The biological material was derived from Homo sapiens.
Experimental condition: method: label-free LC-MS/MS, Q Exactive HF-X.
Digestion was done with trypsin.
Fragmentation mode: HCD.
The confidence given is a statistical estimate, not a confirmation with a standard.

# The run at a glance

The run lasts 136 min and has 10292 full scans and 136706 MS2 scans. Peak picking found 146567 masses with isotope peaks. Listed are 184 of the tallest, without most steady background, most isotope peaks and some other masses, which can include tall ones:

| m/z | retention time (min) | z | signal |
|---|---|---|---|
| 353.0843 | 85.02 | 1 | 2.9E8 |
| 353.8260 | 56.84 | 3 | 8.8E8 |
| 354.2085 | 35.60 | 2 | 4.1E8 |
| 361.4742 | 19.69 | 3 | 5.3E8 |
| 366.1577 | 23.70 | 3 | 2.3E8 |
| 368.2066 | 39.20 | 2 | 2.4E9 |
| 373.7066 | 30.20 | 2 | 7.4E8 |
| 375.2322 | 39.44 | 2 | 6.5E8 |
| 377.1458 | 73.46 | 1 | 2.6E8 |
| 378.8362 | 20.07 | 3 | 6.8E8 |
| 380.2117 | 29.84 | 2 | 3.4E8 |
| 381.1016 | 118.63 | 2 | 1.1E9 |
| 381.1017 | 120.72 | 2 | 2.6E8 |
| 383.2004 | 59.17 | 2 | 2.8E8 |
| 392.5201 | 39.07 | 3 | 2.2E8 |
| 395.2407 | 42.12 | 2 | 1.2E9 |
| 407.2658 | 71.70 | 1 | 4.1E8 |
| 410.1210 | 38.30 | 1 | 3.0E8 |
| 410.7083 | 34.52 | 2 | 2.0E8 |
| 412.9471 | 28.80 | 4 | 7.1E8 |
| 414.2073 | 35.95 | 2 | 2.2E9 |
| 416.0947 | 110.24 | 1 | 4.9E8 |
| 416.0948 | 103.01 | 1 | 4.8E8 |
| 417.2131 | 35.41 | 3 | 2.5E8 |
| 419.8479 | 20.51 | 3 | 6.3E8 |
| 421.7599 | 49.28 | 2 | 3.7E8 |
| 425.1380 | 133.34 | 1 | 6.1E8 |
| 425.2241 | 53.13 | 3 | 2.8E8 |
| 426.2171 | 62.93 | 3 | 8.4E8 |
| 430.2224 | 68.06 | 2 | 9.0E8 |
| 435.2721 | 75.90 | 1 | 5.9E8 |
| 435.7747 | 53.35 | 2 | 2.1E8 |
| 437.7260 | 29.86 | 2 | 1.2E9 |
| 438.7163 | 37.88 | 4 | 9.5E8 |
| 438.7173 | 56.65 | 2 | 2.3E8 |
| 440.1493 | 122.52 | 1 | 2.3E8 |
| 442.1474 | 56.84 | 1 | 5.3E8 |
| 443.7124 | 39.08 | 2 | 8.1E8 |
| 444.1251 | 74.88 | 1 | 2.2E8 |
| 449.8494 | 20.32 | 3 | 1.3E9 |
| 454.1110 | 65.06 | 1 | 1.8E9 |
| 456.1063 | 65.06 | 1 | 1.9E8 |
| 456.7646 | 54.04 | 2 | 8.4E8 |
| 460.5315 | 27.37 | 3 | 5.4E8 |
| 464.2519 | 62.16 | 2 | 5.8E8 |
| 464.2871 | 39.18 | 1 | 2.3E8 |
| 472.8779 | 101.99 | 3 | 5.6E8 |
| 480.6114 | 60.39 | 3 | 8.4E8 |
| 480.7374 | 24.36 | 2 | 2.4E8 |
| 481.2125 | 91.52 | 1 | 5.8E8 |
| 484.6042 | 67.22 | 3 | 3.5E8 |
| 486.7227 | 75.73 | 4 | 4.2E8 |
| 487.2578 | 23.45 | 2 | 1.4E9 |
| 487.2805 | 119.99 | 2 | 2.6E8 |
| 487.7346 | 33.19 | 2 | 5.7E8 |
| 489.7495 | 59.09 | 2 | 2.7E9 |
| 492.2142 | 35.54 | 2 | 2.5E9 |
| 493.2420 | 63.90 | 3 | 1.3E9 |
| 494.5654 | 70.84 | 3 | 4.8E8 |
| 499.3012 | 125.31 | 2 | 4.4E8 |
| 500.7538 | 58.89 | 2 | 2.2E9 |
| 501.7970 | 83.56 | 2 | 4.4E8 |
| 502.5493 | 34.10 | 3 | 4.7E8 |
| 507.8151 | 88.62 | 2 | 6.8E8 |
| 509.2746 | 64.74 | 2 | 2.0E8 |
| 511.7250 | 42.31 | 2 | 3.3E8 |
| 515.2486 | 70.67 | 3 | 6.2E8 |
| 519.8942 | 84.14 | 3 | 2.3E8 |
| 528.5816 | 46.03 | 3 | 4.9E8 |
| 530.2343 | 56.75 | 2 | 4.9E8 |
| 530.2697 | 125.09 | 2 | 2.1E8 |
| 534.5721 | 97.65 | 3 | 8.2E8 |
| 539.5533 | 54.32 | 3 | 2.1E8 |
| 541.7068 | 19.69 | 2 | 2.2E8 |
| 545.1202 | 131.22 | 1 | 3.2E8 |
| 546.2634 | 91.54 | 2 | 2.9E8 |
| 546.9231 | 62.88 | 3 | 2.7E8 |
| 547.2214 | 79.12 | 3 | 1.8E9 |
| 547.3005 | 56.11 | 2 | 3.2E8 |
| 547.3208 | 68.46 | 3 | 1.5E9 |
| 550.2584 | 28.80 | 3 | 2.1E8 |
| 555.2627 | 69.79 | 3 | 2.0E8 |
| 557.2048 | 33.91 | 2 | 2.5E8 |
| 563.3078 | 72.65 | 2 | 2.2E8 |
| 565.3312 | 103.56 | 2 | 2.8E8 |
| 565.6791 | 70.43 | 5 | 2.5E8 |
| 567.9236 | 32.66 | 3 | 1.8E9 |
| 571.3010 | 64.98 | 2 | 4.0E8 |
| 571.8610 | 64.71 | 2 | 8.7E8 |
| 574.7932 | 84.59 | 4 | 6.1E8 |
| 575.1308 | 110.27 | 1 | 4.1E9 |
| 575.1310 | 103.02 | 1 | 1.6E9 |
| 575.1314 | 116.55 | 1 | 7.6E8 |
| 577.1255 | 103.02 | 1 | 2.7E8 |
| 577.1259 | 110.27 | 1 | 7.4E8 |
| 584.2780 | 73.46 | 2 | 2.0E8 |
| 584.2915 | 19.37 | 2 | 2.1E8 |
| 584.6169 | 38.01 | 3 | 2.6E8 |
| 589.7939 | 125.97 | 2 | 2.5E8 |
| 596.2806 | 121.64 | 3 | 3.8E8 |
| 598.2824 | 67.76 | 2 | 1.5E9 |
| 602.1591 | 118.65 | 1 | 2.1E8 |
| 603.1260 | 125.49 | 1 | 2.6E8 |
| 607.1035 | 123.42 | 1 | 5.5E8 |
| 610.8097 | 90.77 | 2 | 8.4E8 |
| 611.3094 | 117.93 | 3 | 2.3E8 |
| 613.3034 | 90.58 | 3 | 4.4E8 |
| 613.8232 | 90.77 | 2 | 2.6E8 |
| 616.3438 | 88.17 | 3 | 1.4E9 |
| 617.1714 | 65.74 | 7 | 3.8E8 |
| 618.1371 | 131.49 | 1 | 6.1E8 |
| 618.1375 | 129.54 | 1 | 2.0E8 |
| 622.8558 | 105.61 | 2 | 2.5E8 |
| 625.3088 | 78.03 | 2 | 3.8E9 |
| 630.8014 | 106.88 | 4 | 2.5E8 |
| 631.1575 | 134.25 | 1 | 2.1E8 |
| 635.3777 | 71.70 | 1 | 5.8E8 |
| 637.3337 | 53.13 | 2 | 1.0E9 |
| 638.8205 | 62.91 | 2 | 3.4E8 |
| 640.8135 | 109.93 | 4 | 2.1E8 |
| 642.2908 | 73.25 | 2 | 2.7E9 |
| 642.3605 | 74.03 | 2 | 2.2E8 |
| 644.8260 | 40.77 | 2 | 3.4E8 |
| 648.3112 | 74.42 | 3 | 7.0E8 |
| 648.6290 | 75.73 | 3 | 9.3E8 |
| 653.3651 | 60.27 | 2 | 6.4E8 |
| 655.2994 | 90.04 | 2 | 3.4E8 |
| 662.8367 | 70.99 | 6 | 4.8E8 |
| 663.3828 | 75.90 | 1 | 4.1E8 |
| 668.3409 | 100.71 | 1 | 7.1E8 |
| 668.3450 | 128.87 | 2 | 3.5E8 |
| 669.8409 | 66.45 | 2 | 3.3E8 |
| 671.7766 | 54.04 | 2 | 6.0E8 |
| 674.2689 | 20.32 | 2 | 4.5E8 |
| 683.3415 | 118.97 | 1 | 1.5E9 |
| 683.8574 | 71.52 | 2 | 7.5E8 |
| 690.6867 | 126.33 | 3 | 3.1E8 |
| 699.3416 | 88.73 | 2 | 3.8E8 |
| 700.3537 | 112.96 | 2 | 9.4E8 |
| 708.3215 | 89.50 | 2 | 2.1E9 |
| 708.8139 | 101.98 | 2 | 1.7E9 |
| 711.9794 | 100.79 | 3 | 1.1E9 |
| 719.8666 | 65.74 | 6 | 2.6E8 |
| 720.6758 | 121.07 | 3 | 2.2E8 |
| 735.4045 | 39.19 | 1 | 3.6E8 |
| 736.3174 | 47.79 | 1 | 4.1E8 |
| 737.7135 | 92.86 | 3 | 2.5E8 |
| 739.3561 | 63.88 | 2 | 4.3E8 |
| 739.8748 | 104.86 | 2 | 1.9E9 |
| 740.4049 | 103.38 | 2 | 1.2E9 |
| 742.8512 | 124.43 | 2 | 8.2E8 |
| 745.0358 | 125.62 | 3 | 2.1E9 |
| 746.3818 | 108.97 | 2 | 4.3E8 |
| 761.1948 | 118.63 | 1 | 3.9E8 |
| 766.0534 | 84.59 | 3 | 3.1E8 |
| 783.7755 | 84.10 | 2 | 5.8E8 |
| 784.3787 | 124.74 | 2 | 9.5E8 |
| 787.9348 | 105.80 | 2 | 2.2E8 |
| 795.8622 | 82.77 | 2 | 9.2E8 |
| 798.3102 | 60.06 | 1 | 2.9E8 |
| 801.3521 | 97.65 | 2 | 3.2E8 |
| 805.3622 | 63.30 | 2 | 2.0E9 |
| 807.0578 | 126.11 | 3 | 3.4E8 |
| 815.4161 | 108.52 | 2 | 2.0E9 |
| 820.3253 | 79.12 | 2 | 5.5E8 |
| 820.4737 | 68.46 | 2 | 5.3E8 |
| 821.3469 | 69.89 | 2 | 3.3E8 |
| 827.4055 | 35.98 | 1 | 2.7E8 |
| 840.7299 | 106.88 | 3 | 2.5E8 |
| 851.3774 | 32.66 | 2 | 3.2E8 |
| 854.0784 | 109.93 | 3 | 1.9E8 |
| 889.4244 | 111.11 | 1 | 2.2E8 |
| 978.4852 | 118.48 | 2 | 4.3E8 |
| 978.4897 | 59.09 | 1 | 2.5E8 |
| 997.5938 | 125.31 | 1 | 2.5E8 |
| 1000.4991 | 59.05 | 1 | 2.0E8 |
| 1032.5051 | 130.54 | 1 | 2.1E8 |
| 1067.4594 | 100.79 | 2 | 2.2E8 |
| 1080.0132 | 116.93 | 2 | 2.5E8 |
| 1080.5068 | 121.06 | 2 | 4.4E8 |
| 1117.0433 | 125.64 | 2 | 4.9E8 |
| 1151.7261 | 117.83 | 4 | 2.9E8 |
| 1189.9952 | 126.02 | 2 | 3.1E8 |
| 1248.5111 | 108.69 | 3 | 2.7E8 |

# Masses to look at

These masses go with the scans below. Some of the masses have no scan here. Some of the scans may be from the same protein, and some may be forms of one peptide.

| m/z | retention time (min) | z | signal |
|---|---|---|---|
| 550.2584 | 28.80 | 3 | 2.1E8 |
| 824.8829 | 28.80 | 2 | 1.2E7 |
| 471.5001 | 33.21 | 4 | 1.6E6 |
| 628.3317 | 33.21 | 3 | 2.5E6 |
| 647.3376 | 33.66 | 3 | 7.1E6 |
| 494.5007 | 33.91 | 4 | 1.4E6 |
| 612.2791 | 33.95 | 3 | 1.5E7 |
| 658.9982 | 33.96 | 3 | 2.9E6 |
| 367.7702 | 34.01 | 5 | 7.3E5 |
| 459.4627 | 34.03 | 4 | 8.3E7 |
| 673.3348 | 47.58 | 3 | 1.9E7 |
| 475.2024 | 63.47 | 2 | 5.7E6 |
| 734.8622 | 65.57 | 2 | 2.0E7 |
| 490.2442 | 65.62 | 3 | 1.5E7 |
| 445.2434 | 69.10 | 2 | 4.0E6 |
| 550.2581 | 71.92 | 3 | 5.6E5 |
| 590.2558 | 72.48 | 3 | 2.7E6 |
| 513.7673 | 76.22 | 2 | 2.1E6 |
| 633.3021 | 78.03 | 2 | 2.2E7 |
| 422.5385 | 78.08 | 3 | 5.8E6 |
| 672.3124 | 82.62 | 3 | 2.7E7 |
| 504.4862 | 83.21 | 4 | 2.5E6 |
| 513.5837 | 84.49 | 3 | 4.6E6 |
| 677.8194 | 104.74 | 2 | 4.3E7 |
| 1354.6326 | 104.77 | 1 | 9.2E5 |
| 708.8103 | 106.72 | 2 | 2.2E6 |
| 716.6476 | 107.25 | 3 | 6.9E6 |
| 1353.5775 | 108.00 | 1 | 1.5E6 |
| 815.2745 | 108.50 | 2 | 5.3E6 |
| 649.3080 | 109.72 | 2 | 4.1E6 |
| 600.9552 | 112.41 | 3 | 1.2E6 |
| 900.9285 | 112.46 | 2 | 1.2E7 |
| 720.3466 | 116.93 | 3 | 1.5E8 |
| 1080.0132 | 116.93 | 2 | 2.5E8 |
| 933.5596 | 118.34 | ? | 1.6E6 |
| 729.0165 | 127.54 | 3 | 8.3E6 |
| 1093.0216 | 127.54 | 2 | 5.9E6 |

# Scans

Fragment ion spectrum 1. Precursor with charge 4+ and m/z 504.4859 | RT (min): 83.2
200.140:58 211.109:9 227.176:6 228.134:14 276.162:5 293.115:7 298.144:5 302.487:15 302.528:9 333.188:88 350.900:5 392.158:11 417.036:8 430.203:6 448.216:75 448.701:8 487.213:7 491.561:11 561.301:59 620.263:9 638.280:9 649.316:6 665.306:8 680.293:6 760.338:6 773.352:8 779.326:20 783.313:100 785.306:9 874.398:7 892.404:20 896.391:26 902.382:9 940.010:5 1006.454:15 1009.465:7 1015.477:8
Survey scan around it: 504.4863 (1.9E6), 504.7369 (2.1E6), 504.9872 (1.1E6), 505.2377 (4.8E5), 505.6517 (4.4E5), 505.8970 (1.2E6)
Matches: {"NLNEKDYELLC(+119.00)LDGTR": 0.90}
Source protein: Serotransferrin (TF, P02787)
Fragment assignments:
276.162  y2+
333.188  y3+
448.216  y4+
561.301  y5+
783.313  y6+
392.158  y6++
896.391  y7+
448.701  y7++
1009.465  y8+
228.134  b2+
1006.454  b8+
430.203  y4-H2O+
211.109  b2-NH3+
200.140  a2+
227.176  internal LL
293.115  internal YE
487.213  internal NEKD

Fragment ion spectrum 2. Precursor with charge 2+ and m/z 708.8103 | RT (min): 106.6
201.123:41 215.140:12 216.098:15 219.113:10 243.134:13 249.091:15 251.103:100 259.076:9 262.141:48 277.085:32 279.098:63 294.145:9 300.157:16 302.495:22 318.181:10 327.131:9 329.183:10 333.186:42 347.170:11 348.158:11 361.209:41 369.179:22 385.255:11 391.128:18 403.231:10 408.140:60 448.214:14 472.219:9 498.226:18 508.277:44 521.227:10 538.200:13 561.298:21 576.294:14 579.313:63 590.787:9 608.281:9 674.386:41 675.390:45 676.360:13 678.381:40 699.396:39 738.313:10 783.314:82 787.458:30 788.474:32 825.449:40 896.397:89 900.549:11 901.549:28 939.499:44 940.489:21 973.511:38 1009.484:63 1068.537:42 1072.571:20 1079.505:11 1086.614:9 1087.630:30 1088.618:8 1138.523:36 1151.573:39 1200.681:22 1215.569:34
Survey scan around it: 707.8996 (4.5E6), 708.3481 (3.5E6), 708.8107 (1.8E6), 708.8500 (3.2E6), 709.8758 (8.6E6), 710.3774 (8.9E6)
Against scan 1, this peptide measures about 598.31 Da lighter. Recurring here: that scan's y3+, y4+, y5+, y6+, y7+ and y8+. Shifted by that mass: scan 1's b8+ to 408.140 (b3+ here).
Matches: {"DYELLC(+119.00)LDGTR": 0.90}
Source protein: Serotransferrin (TF, P02787)
Fragment assignments:
333.186  y3+
448.214  y4+
561.298  y5+
783.314  y6+
896.397  y7+
1009.484  y8+
1138.523  y9+
279.098  b2+
408.140  b3+
521.227  b4+
251.103  a2+

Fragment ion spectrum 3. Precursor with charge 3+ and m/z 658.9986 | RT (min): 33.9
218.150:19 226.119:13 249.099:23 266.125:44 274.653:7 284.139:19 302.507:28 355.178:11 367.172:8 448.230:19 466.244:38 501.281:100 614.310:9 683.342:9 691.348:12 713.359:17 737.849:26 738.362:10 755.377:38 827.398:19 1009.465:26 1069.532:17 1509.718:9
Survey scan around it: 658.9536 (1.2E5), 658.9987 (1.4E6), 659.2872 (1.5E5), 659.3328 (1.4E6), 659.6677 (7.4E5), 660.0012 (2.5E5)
Matches: {"HQTVPQNTGGKNPDPWAK": 0.99}
Source protein: Serotransferrin (TF, P02787)
Fragment assignments:
218.150  y2+
501.281  y4+
713.359  y6+
827.398  y7+
1069.532  y10+
1509.718  y14+
755.377  y14++
266.125  b2+
367.172  b3+
466.244  b4+
691.348  b6+
737.849  b14++
249.099  b2-NH3+
448.230  b4-H2O+
226.119  internal PQ
284.139  internal PW
355.178  internal PWA

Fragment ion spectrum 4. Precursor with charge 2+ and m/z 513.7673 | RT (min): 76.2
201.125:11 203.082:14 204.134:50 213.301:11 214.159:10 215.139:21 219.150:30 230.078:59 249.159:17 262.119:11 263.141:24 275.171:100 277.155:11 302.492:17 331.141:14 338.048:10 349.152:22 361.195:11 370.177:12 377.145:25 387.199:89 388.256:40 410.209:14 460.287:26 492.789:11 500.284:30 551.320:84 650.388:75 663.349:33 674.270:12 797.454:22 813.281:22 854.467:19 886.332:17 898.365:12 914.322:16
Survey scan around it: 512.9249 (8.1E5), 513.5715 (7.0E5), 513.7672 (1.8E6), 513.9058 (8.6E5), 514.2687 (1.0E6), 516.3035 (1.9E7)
Matches: {"DGGFVYIAGK": 0.99}
Source protein: Serotransferrin (TF, P02787)
Fragment assignments:
204.134  y2+
275.171  y3+
388.256  y4+
551.320  y5+
650.388  y6+
797.454  y7+
230.078  b3+
377.145  b4+
349.152  a4+
249.159  internal YI-CO
262.119  internal GGF
263.141  internal VY
277.155  internal YI
410.209  internal FVY

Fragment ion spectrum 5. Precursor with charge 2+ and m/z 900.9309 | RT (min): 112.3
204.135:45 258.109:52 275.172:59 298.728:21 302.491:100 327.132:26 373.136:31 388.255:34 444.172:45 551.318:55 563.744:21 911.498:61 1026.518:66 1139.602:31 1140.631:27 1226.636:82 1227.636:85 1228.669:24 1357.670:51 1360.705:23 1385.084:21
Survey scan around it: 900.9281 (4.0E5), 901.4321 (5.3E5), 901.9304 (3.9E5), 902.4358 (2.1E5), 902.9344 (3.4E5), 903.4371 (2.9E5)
Relative to scan 4, this peptide measures about 774.33 Da heavier. Recurring here: scan 4's y2+, y3+, y4+ and y5+.
Matches: {"GEADAMSLDGGFVYIAGK": 0.99}
Source protein: Serotransferrin (TF, P02787)
Fragment assignments:
204.135  y2+
275.172  y3+
388.255  y4+
551.318  y5+
911.498  y9+
1026.518  y10+
1139.602  y11+
1226.636  y12+
1357.670  y13+
258.109  b3+
373.136  b4+
444.172  b5+
1227.636  y12+ 13C

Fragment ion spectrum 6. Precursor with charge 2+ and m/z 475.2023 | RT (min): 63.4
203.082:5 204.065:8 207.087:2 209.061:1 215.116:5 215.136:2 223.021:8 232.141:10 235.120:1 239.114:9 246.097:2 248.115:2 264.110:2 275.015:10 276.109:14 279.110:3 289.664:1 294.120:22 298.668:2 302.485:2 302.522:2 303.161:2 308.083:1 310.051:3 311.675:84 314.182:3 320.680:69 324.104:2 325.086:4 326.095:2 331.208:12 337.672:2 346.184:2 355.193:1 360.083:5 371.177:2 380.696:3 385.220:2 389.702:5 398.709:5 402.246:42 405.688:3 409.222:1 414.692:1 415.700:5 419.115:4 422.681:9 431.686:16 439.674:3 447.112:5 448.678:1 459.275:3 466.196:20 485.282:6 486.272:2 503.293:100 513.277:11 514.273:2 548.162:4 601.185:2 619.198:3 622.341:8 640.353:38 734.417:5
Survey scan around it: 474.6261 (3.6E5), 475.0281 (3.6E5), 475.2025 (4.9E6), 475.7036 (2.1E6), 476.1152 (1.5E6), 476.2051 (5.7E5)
Matches: {"SC(+119.00)HTAVGR": 0.90}
Source protein: Serotransferrin (TF, P02787)
Fragment assignments:
232.141  y2+
331.208  y3+
402.246  y4+
503.293  y5+
640.353  y6+
320.680  y6++
431.686  y7++
310.051  b2+
447.112  b3+
548.162  b4+
619.198  b5+
215.116  y2-NH3+
314.182  y3-NH3+
385.220  y4-NH3+
485.282  y5-H2O+
486.272  y5-NH3+
622.341  y6-H2O+
311.675  y6-H2O++
422.681  y7-H2O++
601.185  b5-H2O+
419.115  a3+
466.196  p-H2O++
239.114  internal HT
409.222  internal HTAV

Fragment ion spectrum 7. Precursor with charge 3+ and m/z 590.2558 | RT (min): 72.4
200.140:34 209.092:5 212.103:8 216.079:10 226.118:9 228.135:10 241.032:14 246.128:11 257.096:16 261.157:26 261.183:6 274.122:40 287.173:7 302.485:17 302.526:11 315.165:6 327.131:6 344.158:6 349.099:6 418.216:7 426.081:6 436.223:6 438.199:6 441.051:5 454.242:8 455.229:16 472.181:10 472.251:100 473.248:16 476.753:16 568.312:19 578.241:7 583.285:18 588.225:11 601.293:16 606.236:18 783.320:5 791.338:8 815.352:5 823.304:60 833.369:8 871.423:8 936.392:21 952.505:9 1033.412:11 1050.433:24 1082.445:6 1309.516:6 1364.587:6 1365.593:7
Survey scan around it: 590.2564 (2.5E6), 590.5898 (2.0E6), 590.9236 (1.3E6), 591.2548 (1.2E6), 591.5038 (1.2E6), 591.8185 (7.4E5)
Matches: {"LC(+57.02)MGSGLNLC(+119.00)EPNNK": 0.90}
Source protein: Serotransferrin (TF, P02787)
Fragment assignments:
261.157  y2+
472.251  y4+
601.293  y5+
823.304  y6+
936.392  y7+
1050.433  y8+
1364.587  y12+
274.122  b2+
606.236  b6+
833.369  b8+
454.242  y4-H2O+
455.229  y4-NH3+
583.285  y5-H2O+
1033.412  y8-NH3+
588.225  b6-H2O+
815.352  b8-H2O+
246.128  a2+
578.241  a6+
200.140  internal LN-CO
212.103  internal PN
228.135  internal LN
315.165  internal GSGL
349.099  internal C(+57.02)MG
1365.593  y12+ 13C

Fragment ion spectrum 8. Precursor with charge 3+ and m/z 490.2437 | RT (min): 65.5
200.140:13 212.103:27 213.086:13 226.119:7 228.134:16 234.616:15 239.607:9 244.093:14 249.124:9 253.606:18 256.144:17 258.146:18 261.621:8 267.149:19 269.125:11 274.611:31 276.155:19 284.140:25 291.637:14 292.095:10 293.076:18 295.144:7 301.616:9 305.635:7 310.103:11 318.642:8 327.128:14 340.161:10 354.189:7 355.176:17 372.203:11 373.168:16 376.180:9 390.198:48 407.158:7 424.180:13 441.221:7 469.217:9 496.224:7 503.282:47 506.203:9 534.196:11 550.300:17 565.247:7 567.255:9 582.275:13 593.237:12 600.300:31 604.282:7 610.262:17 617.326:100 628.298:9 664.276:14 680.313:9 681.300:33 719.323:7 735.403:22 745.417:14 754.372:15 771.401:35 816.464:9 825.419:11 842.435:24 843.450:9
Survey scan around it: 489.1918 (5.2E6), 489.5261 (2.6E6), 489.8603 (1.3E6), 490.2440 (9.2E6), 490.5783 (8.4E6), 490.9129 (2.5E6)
Matches: {"NPDPWAK(+43.01)NLNEK": 0.90}
Source protein: Serotransferrin (TF, P02787)
Fragment assignments:
276.155  y2+
390.198  y3+
503.282  y4+
617.326  y5+
212.103  b2+
327.128  b3+
424.180  b4+
610.262  b5+
681.300  b6+
258.146  y2-H2O+
373.168  y3-NH3+
600.300  y5-NH3+
771.401  y6-NH3+
842.435  y7-NH3+
310.103  b3-NH3+
407.158  b4-NH3+
593.237  b5-NH3+
664.276  b6-NH3+
200.140  internal NL-CO
213.086  internal PD
228.134  internal NL
244.093  internal NE
256.144  internal PW-CO
284.140  internal PW
355.176  internal PWA
567.255  internal PDPWA

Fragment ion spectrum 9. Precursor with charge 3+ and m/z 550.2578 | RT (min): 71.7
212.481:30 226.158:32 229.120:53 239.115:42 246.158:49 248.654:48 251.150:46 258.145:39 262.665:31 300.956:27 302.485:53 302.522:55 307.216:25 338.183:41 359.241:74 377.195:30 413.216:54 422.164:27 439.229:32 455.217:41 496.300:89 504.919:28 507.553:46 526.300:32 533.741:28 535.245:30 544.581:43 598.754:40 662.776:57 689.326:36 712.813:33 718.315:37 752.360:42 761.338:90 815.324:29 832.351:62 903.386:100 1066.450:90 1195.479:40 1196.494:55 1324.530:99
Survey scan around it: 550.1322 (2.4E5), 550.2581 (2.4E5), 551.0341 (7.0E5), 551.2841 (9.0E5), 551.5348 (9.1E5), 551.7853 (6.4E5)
Matches: {"KPVEEYANC(+119.00)HLAR": 0.90}
Source protein: Serotransferrin (TF, P02787)
Fragment assignments:
246.158  y2+
359.241  y3+
496.300  y4+
248.654  y4++
718.315  y5+
832.351  y6+
903.386  y7+
1066.450  y8+
533.741  y8++
1195.479  y9+
1324.530  y10+
662.776  y10++
226.158  b2+
815.324  y6-NH3+
307.216  b3-H2O+
544.581  p-NH3+++
229.120  internal VE
251.150  internal HL
455.217  internal PVEE

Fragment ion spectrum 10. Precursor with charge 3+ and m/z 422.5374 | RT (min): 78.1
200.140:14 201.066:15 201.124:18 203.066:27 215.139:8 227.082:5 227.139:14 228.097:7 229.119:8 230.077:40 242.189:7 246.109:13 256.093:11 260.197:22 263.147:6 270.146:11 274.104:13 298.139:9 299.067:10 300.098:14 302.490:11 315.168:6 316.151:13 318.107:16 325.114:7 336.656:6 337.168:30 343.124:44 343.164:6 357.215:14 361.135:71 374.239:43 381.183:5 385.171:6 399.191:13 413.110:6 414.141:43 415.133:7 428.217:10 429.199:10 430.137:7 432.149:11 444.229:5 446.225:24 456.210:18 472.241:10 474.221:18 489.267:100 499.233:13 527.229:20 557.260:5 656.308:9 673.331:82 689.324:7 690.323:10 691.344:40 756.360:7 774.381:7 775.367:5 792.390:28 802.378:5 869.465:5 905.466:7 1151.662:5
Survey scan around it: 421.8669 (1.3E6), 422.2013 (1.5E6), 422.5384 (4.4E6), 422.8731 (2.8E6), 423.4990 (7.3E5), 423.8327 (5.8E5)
Matches: {"SASDLTW(+15.99)DNLK": 0.90}
Source protein: Serotransferrin (TF, P02787)
Fragment assignments:
260.197  y2+
374.239  y3+
489.267  y4+
691.344  y5+
792.390  y6+
905.466  y7+
246.109  b3+
361.135  b4+
474.221  b5+
242.189  y2-H2O+
357.215  y3-NH3+
472.241  y4-NH3+
673.331  y5-H2O+
337.168  y5-H2O++
774.381  y6-H2O+
775.367  y6-NH3+
228.097  b3-H2O+
343.124  b4-H2O+
456.210  b5-H2O+
557.260  b6-H2O+
446.225  a5+
201.124  internal DL-CO
203.066  internal SD
215.139  internal LT
229.119  internal DL
230.077  internal DN
256.093  internal ASD-H2O
274.104  internal ASD
298.139  internal SDL-H2O
316.151  internal SDL
318.107  internal W(+15.99)D
343.164  internal DNL
432.149  internal W(+15.99)DN

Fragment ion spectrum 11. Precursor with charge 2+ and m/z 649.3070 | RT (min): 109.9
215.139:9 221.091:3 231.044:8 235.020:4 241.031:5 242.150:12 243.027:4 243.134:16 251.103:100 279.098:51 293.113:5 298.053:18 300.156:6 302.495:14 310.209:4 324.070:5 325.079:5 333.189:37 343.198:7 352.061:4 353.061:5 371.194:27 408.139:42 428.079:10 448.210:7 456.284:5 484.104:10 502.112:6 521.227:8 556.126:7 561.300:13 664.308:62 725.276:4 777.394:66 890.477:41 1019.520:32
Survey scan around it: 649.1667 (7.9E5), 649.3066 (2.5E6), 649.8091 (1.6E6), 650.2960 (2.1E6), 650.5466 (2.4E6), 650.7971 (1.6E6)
Relative to scan 2, the neutral mass is about 119.01 Da lighter. Recurring here: scan 2's b2+, b3+, b4+, y3+ and y5+. Moved by the same mass: scan 2's y6+ to 664.308, y7+ to 777.394, y8+ to 890.477, y9+ to 1019.520.
Matches: {"DYELLCLDGTR": 0.99}
Source protein: Serotransferrin (TF, P02787)
Fragment assignments:
333.189  y3+
561.300  y5+
664.308  y6+
777.394  y7+
890.477  y8+
1019.520  y9+
279.098  b2+
408.139  b3+
521.227  b4+
251.103  a2+
215.139  internal EL-CO
243.134  internal EL
293.113  internal YE

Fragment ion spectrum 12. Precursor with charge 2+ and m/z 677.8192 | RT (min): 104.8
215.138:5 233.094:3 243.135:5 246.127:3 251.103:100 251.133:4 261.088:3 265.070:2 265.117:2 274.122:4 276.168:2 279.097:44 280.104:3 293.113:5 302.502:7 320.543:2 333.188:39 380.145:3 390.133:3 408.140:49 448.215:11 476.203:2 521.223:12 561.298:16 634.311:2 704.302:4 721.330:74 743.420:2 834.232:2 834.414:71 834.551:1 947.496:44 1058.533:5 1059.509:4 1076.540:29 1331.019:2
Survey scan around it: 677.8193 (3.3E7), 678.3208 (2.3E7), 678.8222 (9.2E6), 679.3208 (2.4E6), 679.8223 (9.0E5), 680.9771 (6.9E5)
Compared with scan 11, the neutral mass is about 57.02 Da heavier. Shared peaks include scan 11's b2+, b3+, b4+, y3+ and y5+. Shifted by that mass: scan 11's y6+ to 721.330, y7+ to 834.414, y8+ to 947.496, y9+ to 1076.540.
Matches: {"DYELLC(+57.02)LDGTR": 0.99}
Source protein: Serotransferrin (TF, P02787)
Fragment assignments:
276.168  y2+
333.188  y3+
448.215  y4+
561.298  y5+
721.330  y6+
834.414  y7+
947.496  y8+
1076.540  y9+
279.097  b2+
408.140  b3+
521.223  b4+
634.311  b5+
704.302  y6-NH3+
1058.533  y9-H2O+
1059.509  y9-NH3+
261.088  b2-H2O+
390.133  b3-H2O+
251.103  a2+
380.145  a3+
215.138  internal EL-CO
243.135  internal EL
246.127  internal LC(+57.02)-CO
265.117  internal YE-CO
274.122  internal LC(+57.02)
293.113  internal YE

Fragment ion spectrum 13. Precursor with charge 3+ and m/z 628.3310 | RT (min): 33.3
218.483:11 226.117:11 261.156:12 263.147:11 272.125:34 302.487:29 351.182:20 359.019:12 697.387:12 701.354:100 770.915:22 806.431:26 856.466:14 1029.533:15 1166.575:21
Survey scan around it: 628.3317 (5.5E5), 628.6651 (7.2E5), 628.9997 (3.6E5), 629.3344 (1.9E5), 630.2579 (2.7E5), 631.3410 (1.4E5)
Matches: {"GDVAFVKHQTVPQNTGGK": 0.90}
Source protein: Serotransferrin (TF, P02787)
Fragment assignments:
261.156  y3+
701.354  y7+
351.182  y7++
1029.533  y10+
1166.575  y11+
697.387  y13++
770.915  y14++
806.431  y15++
272.125  b3+
226.117  internal PQ

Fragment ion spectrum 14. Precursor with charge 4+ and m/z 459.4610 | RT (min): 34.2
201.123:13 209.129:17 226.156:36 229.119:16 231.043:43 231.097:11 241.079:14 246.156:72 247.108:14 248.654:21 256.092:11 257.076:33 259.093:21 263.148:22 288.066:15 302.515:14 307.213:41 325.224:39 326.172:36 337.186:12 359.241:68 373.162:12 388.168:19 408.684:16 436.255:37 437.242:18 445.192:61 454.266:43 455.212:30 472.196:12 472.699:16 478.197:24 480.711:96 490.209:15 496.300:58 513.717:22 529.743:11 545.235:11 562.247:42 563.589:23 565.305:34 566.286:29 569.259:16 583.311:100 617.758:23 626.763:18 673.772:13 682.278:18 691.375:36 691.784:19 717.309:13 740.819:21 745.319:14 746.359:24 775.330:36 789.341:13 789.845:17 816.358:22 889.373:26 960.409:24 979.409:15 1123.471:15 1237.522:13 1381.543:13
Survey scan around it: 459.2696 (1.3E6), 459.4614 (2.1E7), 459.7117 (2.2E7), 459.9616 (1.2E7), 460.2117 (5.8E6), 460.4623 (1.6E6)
Compared with scan 9, this peptide measures about 186.06 Da heavier. The peaks in common include that scan's b2+, y2+, y3+, y4+ and y4++. Moved by the same mass, divided by the ion's charge: scan 9's y8++ to 626.763.
Matches: {"KPVEEYANC(+305.07)HLAR": 0.90}
Source protein: Serotransferrin (TF, P02787)
Fragment assignments:
246.156  y2+
359.241  y3+
496.300  y4+
248.654  y4++
545.235  y7++
626.763  y8++
226.156  b2+
325.224  b3+
454.266  b4+
583.311  b5+
682.278  y9-H2O++
209.129  b2-NH3+
307.213  b3-H2O+
436.255  b4-H2O+
437.242  b4-NH3+
565.305  b5-H2O+
566.286  b5-NH3+
455.212  p-NH3++++
201.123  internal VE-CO
229.119  internal VE
231.097  internal EE-CO
259.093  internal EE
326.172  internal PVE
478.197  internal EYAN

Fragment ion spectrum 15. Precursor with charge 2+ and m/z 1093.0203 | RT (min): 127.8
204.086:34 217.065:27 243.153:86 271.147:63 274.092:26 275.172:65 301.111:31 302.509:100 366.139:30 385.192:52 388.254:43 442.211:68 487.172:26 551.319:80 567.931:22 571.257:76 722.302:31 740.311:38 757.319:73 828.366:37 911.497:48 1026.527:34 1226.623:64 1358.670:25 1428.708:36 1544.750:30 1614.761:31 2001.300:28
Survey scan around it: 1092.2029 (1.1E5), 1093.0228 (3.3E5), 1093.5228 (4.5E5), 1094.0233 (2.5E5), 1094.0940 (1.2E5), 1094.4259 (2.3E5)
Against scan 5, the neutral mass is about 384.18 Da heavier. Shared peaks include that scan's y3+, y4+, y5+, y9+, y10+ and y12+. Moved by the same mass: that scan's b4+ to 757.319 (b7+ here), b5+ to 828.366 (b8+ here).
Matches: {"(+26.02)-IMNGEADAMSLDGGFVYIAGK": 0.90}
Source protein: Serotransferrin (TF, P02787)
Fragment assignments:
275.172  y3+
388.254  y4+
551.319  y5+
911.497  y9+
1026.527  y10+
1226.623  y12+
1428.708  y14+
1614.761  y16+
271.147  b2+
385.192  b3+
442.211  b4+
571.257  b5+
757.319  b7+
828.366  b8+
243.153  a2+
301.111  internal NGE

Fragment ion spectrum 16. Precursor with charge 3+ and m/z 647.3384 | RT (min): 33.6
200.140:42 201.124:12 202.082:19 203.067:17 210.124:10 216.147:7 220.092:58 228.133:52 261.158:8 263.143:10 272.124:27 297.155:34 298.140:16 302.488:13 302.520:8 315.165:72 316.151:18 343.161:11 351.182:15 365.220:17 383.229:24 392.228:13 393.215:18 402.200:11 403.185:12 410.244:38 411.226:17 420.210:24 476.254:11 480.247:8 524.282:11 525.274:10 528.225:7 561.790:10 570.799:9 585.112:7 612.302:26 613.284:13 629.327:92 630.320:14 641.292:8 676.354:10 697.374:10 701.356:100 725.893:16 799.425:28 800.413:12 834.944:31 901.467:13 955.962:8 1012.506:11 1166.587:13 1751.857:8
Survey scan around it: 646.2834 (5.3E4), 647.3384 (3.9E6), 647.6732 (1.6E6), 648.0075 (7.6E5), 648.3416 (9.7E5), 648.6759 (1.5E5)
Compared with scan 13, the neutral mass is about 57.02 Da heavier. Recurring here: scan 13's b3+, y3+, y7+, y7++ and y11+. Shifted by that mass, divided by the ion's charge: scan 13's y13++ to 725.893, y14++ to 799.425, y15++ to 834.944.
Matches: {"GDVAFVK(+57.02)HQTVPQNTGGK": 0.70, "GDVAFVKH(+57.02)QTVPQNTGGK": 0.05, "anything else": 0.25}
Too few site-determining ions to place the modification firmly.
Source protein: Serotransferrin (TF, P02787), if the peptide is right
Fragment assignments (top candidate):
261.158  y3+
476.254  y5+
701.356  y7+
351.182  y7++
800.413  y8+
901.467  y9+
1166.587  y11+
676.354  y12++
725.893  y13++
799.425  y14++
834.944  y15++
272.124  b3+
343.161  b4+
570.799  b10++
1012.506  y10-NH3+
561.790  b10-H2O++
315.165  a4+

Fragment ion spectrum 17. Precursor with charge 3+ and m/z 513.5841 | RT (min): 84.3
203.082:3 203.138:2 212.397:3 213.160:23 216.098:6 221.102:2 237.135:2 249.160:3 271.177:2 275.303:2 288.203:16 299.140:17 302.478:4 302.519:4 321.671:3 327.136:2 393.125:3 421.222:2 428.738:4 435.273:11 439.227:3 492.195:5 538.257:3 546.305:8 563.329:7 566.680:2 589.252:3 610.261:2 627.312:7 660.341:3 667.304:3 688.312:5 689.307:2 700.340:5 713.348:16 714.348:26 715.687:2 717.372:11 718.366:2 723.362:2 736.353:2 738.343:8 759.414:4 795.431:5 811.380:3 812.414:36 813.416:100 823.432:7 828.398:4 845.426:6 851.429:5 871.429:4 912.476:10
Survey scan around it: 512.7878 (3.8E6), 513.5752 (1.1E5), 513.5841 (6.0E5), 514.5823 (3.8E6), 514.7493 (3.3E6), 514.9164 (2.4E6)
Matches: {"C(+119.00)GLVPVLAENYNK": 0.35, "anything else": 0.65}
Source protein: Serotransferrin (TF, P02787), if the peptide is right
Fragment assignments:
538.257  y4+
667.304  y5+
738.343  y6+
851.429  y7+
393.125  b3+
492.195  b4+
589.252  b5+
688.312  b6+

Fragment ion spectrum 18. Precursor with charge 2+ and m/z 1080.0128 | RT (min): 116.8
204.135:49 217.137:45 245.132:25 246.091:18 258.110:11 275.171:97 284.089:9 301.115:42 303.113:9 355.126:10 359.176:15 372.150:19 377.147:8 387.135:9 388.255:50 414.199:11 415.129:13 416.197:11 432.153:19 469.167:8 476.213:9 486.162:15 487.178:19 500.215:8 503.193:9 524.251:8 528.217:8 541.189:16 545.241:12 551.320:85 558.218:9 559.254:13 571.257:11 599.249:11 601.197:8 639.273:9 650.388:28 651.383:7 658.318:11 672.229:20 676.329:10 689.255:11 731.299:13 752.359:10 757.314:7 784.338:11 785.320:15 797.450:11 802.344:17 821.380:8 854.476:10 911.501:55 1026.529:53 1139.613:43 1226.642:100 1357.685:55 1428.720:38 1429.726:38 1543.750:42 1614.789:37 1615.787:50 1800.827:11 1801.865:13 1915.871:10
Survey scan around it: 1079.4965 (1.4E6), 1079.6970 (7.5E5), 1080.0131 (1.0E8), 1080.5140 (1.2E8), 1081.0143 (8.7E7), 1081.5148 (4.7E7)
Compared with scan 15, this peptide measures about 26.01 Da lighter. The peaks in common include that scan's y3+, y4+, y5+, y9+, y10+, y12+, y14+ and y16+. Shifted by that mass: that scan's b2+ to 245.132, b3+ to 359.176, b4+ to 416.197, b5+ to 545.241, b7+ to 731.299.
Matches: {"IMNGEADAMSLDGGFVYIAGK": 0.99}
Source protein: Serotransferrin (TF, P02787)
Fragment assignments:
204.135  y2+
275.171  y3+
388.255  y4+
551.320  y5+
650.388  y6+
797.450  y7+
854.476  y8+
911.501  y9+
1026.529  y10+
1139.613  y11+
1226.642  y12+
1357.685  y13+
1428.720  y14+
1543.750  y15+
1614.789  y16+
245.132  b2+
359.176  b3+
416.197  b4+
545.241  b5+
731.299  b7+
802.344  b8+
528.217  b5-NH3+
599.249  b6-NH3+
784.338  b8-H2O+
785.320  b8-NH3+
217.137  a2+
246.091  internal MN
258.110  internal GEA
301.115  internal NGE
303.113  internal MNG
372.150  internal NGEA
377.147  internal DGGF
432.153  internal MNGE
1429.726  y14+ 13C
1615.787  y16+ 13C

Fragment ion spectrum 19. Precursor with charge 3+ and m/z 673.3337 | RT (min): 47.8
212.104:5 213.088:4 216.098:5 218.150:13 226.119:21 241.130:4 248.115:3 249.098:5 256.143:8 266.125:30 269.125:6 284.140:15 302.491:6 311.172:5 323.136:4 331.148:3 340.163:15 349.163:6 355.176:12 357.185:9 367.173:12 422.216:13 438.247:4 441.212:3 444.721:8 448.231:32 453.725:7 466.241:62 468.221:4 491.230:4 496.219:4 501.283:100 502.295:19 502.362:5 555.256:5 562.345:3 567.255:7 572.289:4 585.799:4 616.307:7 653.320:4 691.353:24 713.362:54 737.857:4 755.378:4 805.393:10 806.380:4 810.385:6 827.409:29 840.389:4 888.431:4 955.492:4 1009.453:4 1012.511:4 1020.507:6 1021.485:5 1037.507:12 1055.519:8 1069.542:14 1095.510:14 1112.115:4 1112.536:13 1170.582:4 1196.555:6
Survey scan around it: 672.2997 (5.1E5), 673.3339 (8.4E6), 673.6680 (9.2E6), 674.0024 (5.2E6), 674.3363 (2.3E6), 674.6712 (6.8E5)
Matches: none found

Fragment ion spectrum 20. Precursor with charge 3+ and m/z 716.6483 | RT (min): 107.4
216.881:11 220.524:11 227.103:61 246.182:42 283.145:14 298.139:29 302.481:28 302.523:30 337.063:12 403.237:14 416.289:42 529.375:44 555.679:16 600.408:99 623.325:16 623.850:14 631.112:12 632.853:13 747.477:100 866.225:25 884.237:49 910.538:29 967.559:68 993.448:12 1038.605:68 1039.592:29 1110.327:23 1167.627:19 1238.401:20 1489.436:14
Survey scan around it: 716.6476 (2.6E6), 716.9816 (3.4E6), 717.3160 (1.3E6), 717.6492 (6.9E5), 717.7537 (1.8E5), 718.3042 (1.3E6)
Matches: {"SDNC(+119.00)EDTPEAGYFAIAVVK": 0.80, "anything else": 0.20}
Source protein: Serotransferrin (TF, P02787), if the peptide is right
Fragment assignments:
246.182  y2+
416.289  y4+
529.375  y5+
600.408  y6+
747.477  y7+
910.538  y8+
967.559  y9+
1038.605  y10+
1167.627  y11+
632.853  y12++
884.237  b7+
1110.327  b9+
1238.401  b11+
623.850  y12-H2O++
866.225  b7-H2O+
227.103  internal PE
298.139  internal PEA
337.063  internal NC(+119.00)
403.237  internal FAIA

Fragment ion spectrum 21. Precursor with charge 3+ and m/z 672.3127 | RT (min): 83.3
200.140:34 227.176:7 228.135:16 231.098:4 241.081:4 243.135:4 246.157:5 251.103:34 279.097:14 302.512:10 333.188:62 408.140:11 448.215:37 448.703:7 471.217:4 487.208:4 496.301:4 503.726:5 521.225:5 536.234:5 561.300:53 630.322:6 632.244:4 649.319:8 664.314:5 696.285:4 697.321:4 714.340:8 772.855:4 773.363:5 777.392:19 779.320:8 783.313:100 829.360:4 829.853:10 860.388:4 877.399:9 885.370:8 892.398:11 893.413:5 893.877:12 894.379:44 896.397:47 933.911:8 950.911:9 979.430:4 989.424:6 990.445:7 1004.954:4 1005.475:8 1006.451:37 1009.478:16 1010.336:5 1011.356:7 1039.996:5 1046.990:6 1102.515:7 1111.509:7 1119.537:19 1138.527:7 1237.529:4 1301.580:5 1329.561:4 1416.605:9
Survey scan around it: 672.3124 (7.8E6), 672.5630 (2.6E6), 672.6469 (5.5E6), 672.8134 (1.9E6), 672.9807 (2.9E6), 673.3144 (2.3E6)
Same neutral mass as scan 1, at another charge and at about the same time. The peaks in common include that scan's b8+, y3+, y4+, y5+, y6+, y7+, y7++ and y8+.
Matches: {"NLNEKDYELLC(+119.00)LDGTR": 0.90}
Source protein: Serotransferrin (TF, P02787)
Fragment assignments:
333.188  y3+
448.215  y4+
561.300  y5+
783.313  y6+
896.397  y7+
448.703  y7++
1009.478  y8+
1138.527  y9+
1301.580  y10+
1416.605  y11+
772.855  y12++
228.135  b2+
471.217  b4+
714.340  b6+
877.399  b7+
1006.451  b8+
503.726  b8++
1119.537  b9+
697.321  b6-NH3+
860.388  b7-NH3+
989.424  b8-NH3+
1102.515  b9-NH3+
200.140  a2+
227.176  internal LL
243.135  internal EL
251.103  internal DY-CO
279.097  internal DY
408.140  internal DYE
521.225  internal DYEL
536.234  internal EKDY
773.363  y12++ 13C

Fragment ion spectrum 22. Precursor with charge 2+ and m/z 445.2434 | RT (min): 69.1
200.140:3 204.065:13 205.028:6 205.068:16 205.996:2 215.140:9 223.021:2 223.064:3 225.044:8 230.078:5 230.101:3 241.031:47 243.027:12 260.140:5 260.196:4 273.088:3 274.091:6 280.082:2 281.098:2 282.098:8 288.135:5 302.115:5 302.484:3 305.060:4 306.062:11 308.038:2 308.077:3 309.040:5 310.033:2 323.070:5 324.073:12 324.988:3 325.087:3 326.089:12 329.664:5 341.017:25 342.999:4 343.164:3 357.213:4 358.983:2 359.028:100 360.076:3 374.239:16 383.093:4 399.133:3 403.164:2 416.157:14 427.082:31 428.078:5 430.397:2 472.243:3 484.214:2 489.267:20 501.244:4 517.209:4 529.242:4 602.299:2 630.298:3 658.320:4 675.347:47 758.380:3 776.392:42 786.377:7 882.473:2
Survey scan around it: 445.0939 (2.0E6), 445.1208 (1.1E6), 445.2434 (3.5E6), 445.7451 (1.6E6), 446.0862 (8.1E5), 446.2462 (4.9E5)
Compared with scan 10, the neutral mass is about 376.12 Da lighter. Recurring here: scan 10's y2+, y3+ and y4+.
Matches: {"LTWDNLK": 0.99}
Source protein: Serotransferrin (TF, P02787)
Fragment assignments:
260.196  y2+
374.239  y3+
489.267  y4+
675.347  y5+
776.392  y6+
215.140  b2+
630.298  b5+
357.213  y3-NH3+
472.243  y4-NH3+
658.320  y5-NH3+
329.664  y5-NH3++
758.380  y6-H2O+
343.164  internal DNL
403.164  internal TWD
416.157  internal WDN
529.242  internal WDNL

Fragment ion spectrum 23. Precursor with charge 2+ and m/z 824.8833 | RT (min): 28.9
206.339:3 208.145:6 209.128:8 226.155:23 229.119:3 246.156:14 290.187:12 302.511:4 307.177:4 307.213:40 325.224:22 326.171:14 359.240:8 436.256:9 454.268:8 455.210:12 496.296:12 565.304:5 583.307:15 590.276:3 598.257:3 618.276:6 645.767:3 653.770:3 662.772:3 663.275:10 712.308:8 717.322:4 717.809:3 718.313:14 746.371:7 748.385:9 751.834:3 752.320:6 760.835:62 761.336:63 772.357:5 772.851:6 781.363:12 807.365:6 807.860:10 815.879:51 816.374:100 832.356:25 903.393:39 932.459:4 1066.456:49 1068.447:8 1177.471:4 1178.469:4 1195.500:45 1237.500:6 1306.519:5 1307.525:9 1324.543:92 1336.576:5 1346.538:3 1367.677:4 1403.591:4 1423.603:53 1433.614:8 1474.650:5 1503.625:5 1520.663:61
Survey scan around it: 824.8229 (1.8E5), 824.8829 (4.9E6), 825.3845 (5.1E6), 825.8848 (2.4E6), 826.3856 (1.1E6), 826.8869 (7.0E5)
Same neutral mass as scan 9, at another charge, but 43 min earlier. Recurring here: that scan's y4+, y5+, y6+, y7+, y8+, y9+, y10+ and y10++.
Matches: {"KPVEEYANC(+119.00)HLAR": 0.90}
Source protein: Serotransferrin (TF, P02787)
Fragment assignments:
246.156  y2+
359.240  y3+
496.296  y4+
718.313  y5+
832.356  y6+
903.393  y7+
1066.456  y8+
1195.500  y9+
598.257  y9++
1324.543  y10+
662.772  y10++
1423.603  y11+
712.308  y11++
1520.663  y12+
760.835  y12++
226.155  b2+
325.224  b3+
454.268  b4+
583.307  b5+
746.371  b6+
645.767  b10++
1474.650  b12+
1178.469  y9-NH3+
1306.519  y10-H2O+
1307.525  y10-NH3+
653.770  y10-H2O++
1503.625  y12-NH3+
751.834  y12-H2O++
752.320  y12-NH3++
208.145  b2-H2O+
209.128  b2-NH3+
307.213  b3-H2O+
436.256  b4-H2O+
565.304  b5-H2O+
815.879  p-H2O++
816.374  p-NH3++
229.119  internal VE
326.171  internal PVE
455.210  internal PVEE
618.276  internal PVEEY
761.336  y12++ 13C

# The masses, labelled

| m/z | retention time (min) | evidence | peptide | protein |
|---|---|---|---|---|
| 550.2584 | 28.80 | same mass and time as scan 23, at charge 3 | KPVEEYANC(+119.00)HLAR | TF |
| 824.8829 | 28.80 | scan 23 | KPVEEYANC(+119.00)HLAR | TF |
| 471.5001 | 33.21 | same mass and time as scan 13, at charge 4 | GDVAFVKHQTVPQNTGGK | TF |
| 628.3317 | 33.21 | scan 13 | GDVAFVKHQTVPQNTGGK | TF |
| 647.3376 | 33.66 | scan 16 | GDVAFVK(+57.02)HQTVPQNTGGK (uncertain) | TF, if the peptide is right |
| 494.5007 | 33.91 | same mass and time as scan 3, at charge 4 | HQTVPQNTGGKNPDPWAK | TF |
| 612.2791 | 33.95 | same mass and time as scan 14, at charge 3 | KPVEEYANC(+305.07)HLAR | TF |
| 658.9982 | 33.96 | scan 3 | HQTVPQNTGGKNPDPWAK | TF |
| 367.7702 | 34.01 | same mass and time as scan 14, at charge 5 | KPVEEYANC(+305.07)HLAR | TF |
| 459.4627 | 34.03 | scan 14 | KPVEEYANC(+305.07)HLAR | TF |
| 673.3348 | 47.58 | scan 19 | unknown | - |
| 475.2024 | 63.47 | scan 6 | SC(+119.00)HTAVGR | TF |
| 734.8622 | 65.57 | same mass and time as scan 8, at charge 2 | NPDPWAK(+43.01)NLNEK | TF |
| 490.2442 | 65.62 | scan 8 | NPDPWAK(+43.01)NLNEK | TF |
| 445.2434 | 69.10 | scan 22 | LTWDNLK | TF |
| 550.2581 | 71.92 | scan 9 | KPVEEYANC(+119.00)HLAR | TF |
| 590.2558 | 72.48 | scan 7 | LC(+57.02)MGSGLNLC(+119.00)EPNNK | TF |
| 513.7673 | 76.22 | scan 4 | DGGFVYIAGK | TF |
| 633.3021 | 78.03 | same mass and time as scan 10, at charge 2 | SASDLTW(+15.99)DNLK | TF |
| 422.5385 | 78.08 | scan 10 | SASDLTW(+15.99)DNLK | TF |
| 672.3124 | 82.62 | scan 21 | NLNEKDYELLC(+119.00)LDGTR | TF |
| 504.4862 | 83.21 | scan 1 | NLNEKDYELLC(+119.00)LDGTR | TF |
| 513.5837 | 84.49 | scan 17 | C(+119.00)GLVPVLAENYNK (only a guess) | TF, if the peptide is right |
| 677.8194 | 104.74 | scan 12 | DYELLC(+57.02)LDGTR | TF |
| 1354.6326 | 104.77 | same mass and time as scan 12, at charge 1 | DYELLC(+57.02)LDGTR | TF |
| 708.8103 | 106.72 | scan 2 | DYELLC(+119.00)LDGTR | TF |
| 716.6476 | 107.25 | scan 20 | SDNC(+119.00)EDTPEAGYFAIAVVK (uncertain) | TF, if the peptide is right |
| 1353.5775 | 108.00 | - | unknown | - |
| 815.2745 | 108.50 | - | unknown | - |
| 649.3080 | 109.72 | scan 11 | DYELLCLDGTR | TF |
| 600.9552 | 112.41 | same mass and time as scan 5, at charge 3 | GEADAMSLDGGFVYIAGK | TF |
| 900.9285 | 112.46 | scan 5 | GEADAMSLDGGFVYIAGK | TF |
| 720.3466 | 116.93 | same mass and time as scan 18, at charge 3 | IMNGEADAMSLDGGFVYIAGK | TF |
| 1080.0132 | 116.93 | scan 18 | IMNGEADAMSLDGGFVYIAGK | TF |
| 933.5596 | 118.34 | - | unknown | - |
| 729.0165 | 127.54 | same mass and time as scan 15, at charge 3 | (+26.02)-IMNGEADAMSLDGGFVYIAGK | TF |
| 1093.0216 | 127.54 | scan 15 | (+26.02)-IMNGEADAMSLDGGFVYIAGK | TF |

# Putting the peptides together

- Scans 1, 2, 3, 4, 5, 6, 7, 8, 9, 10, 11, 12, 13, 14, 15, 18, 21, 22 and 23: 13 peptides of Serotransferrin (TF, P02787). These scans cover residues 400-420, 454-464, 468-475, 516-530 and 547-600 of its 698 residues. Scans 16, 17 and 20 may belong here too.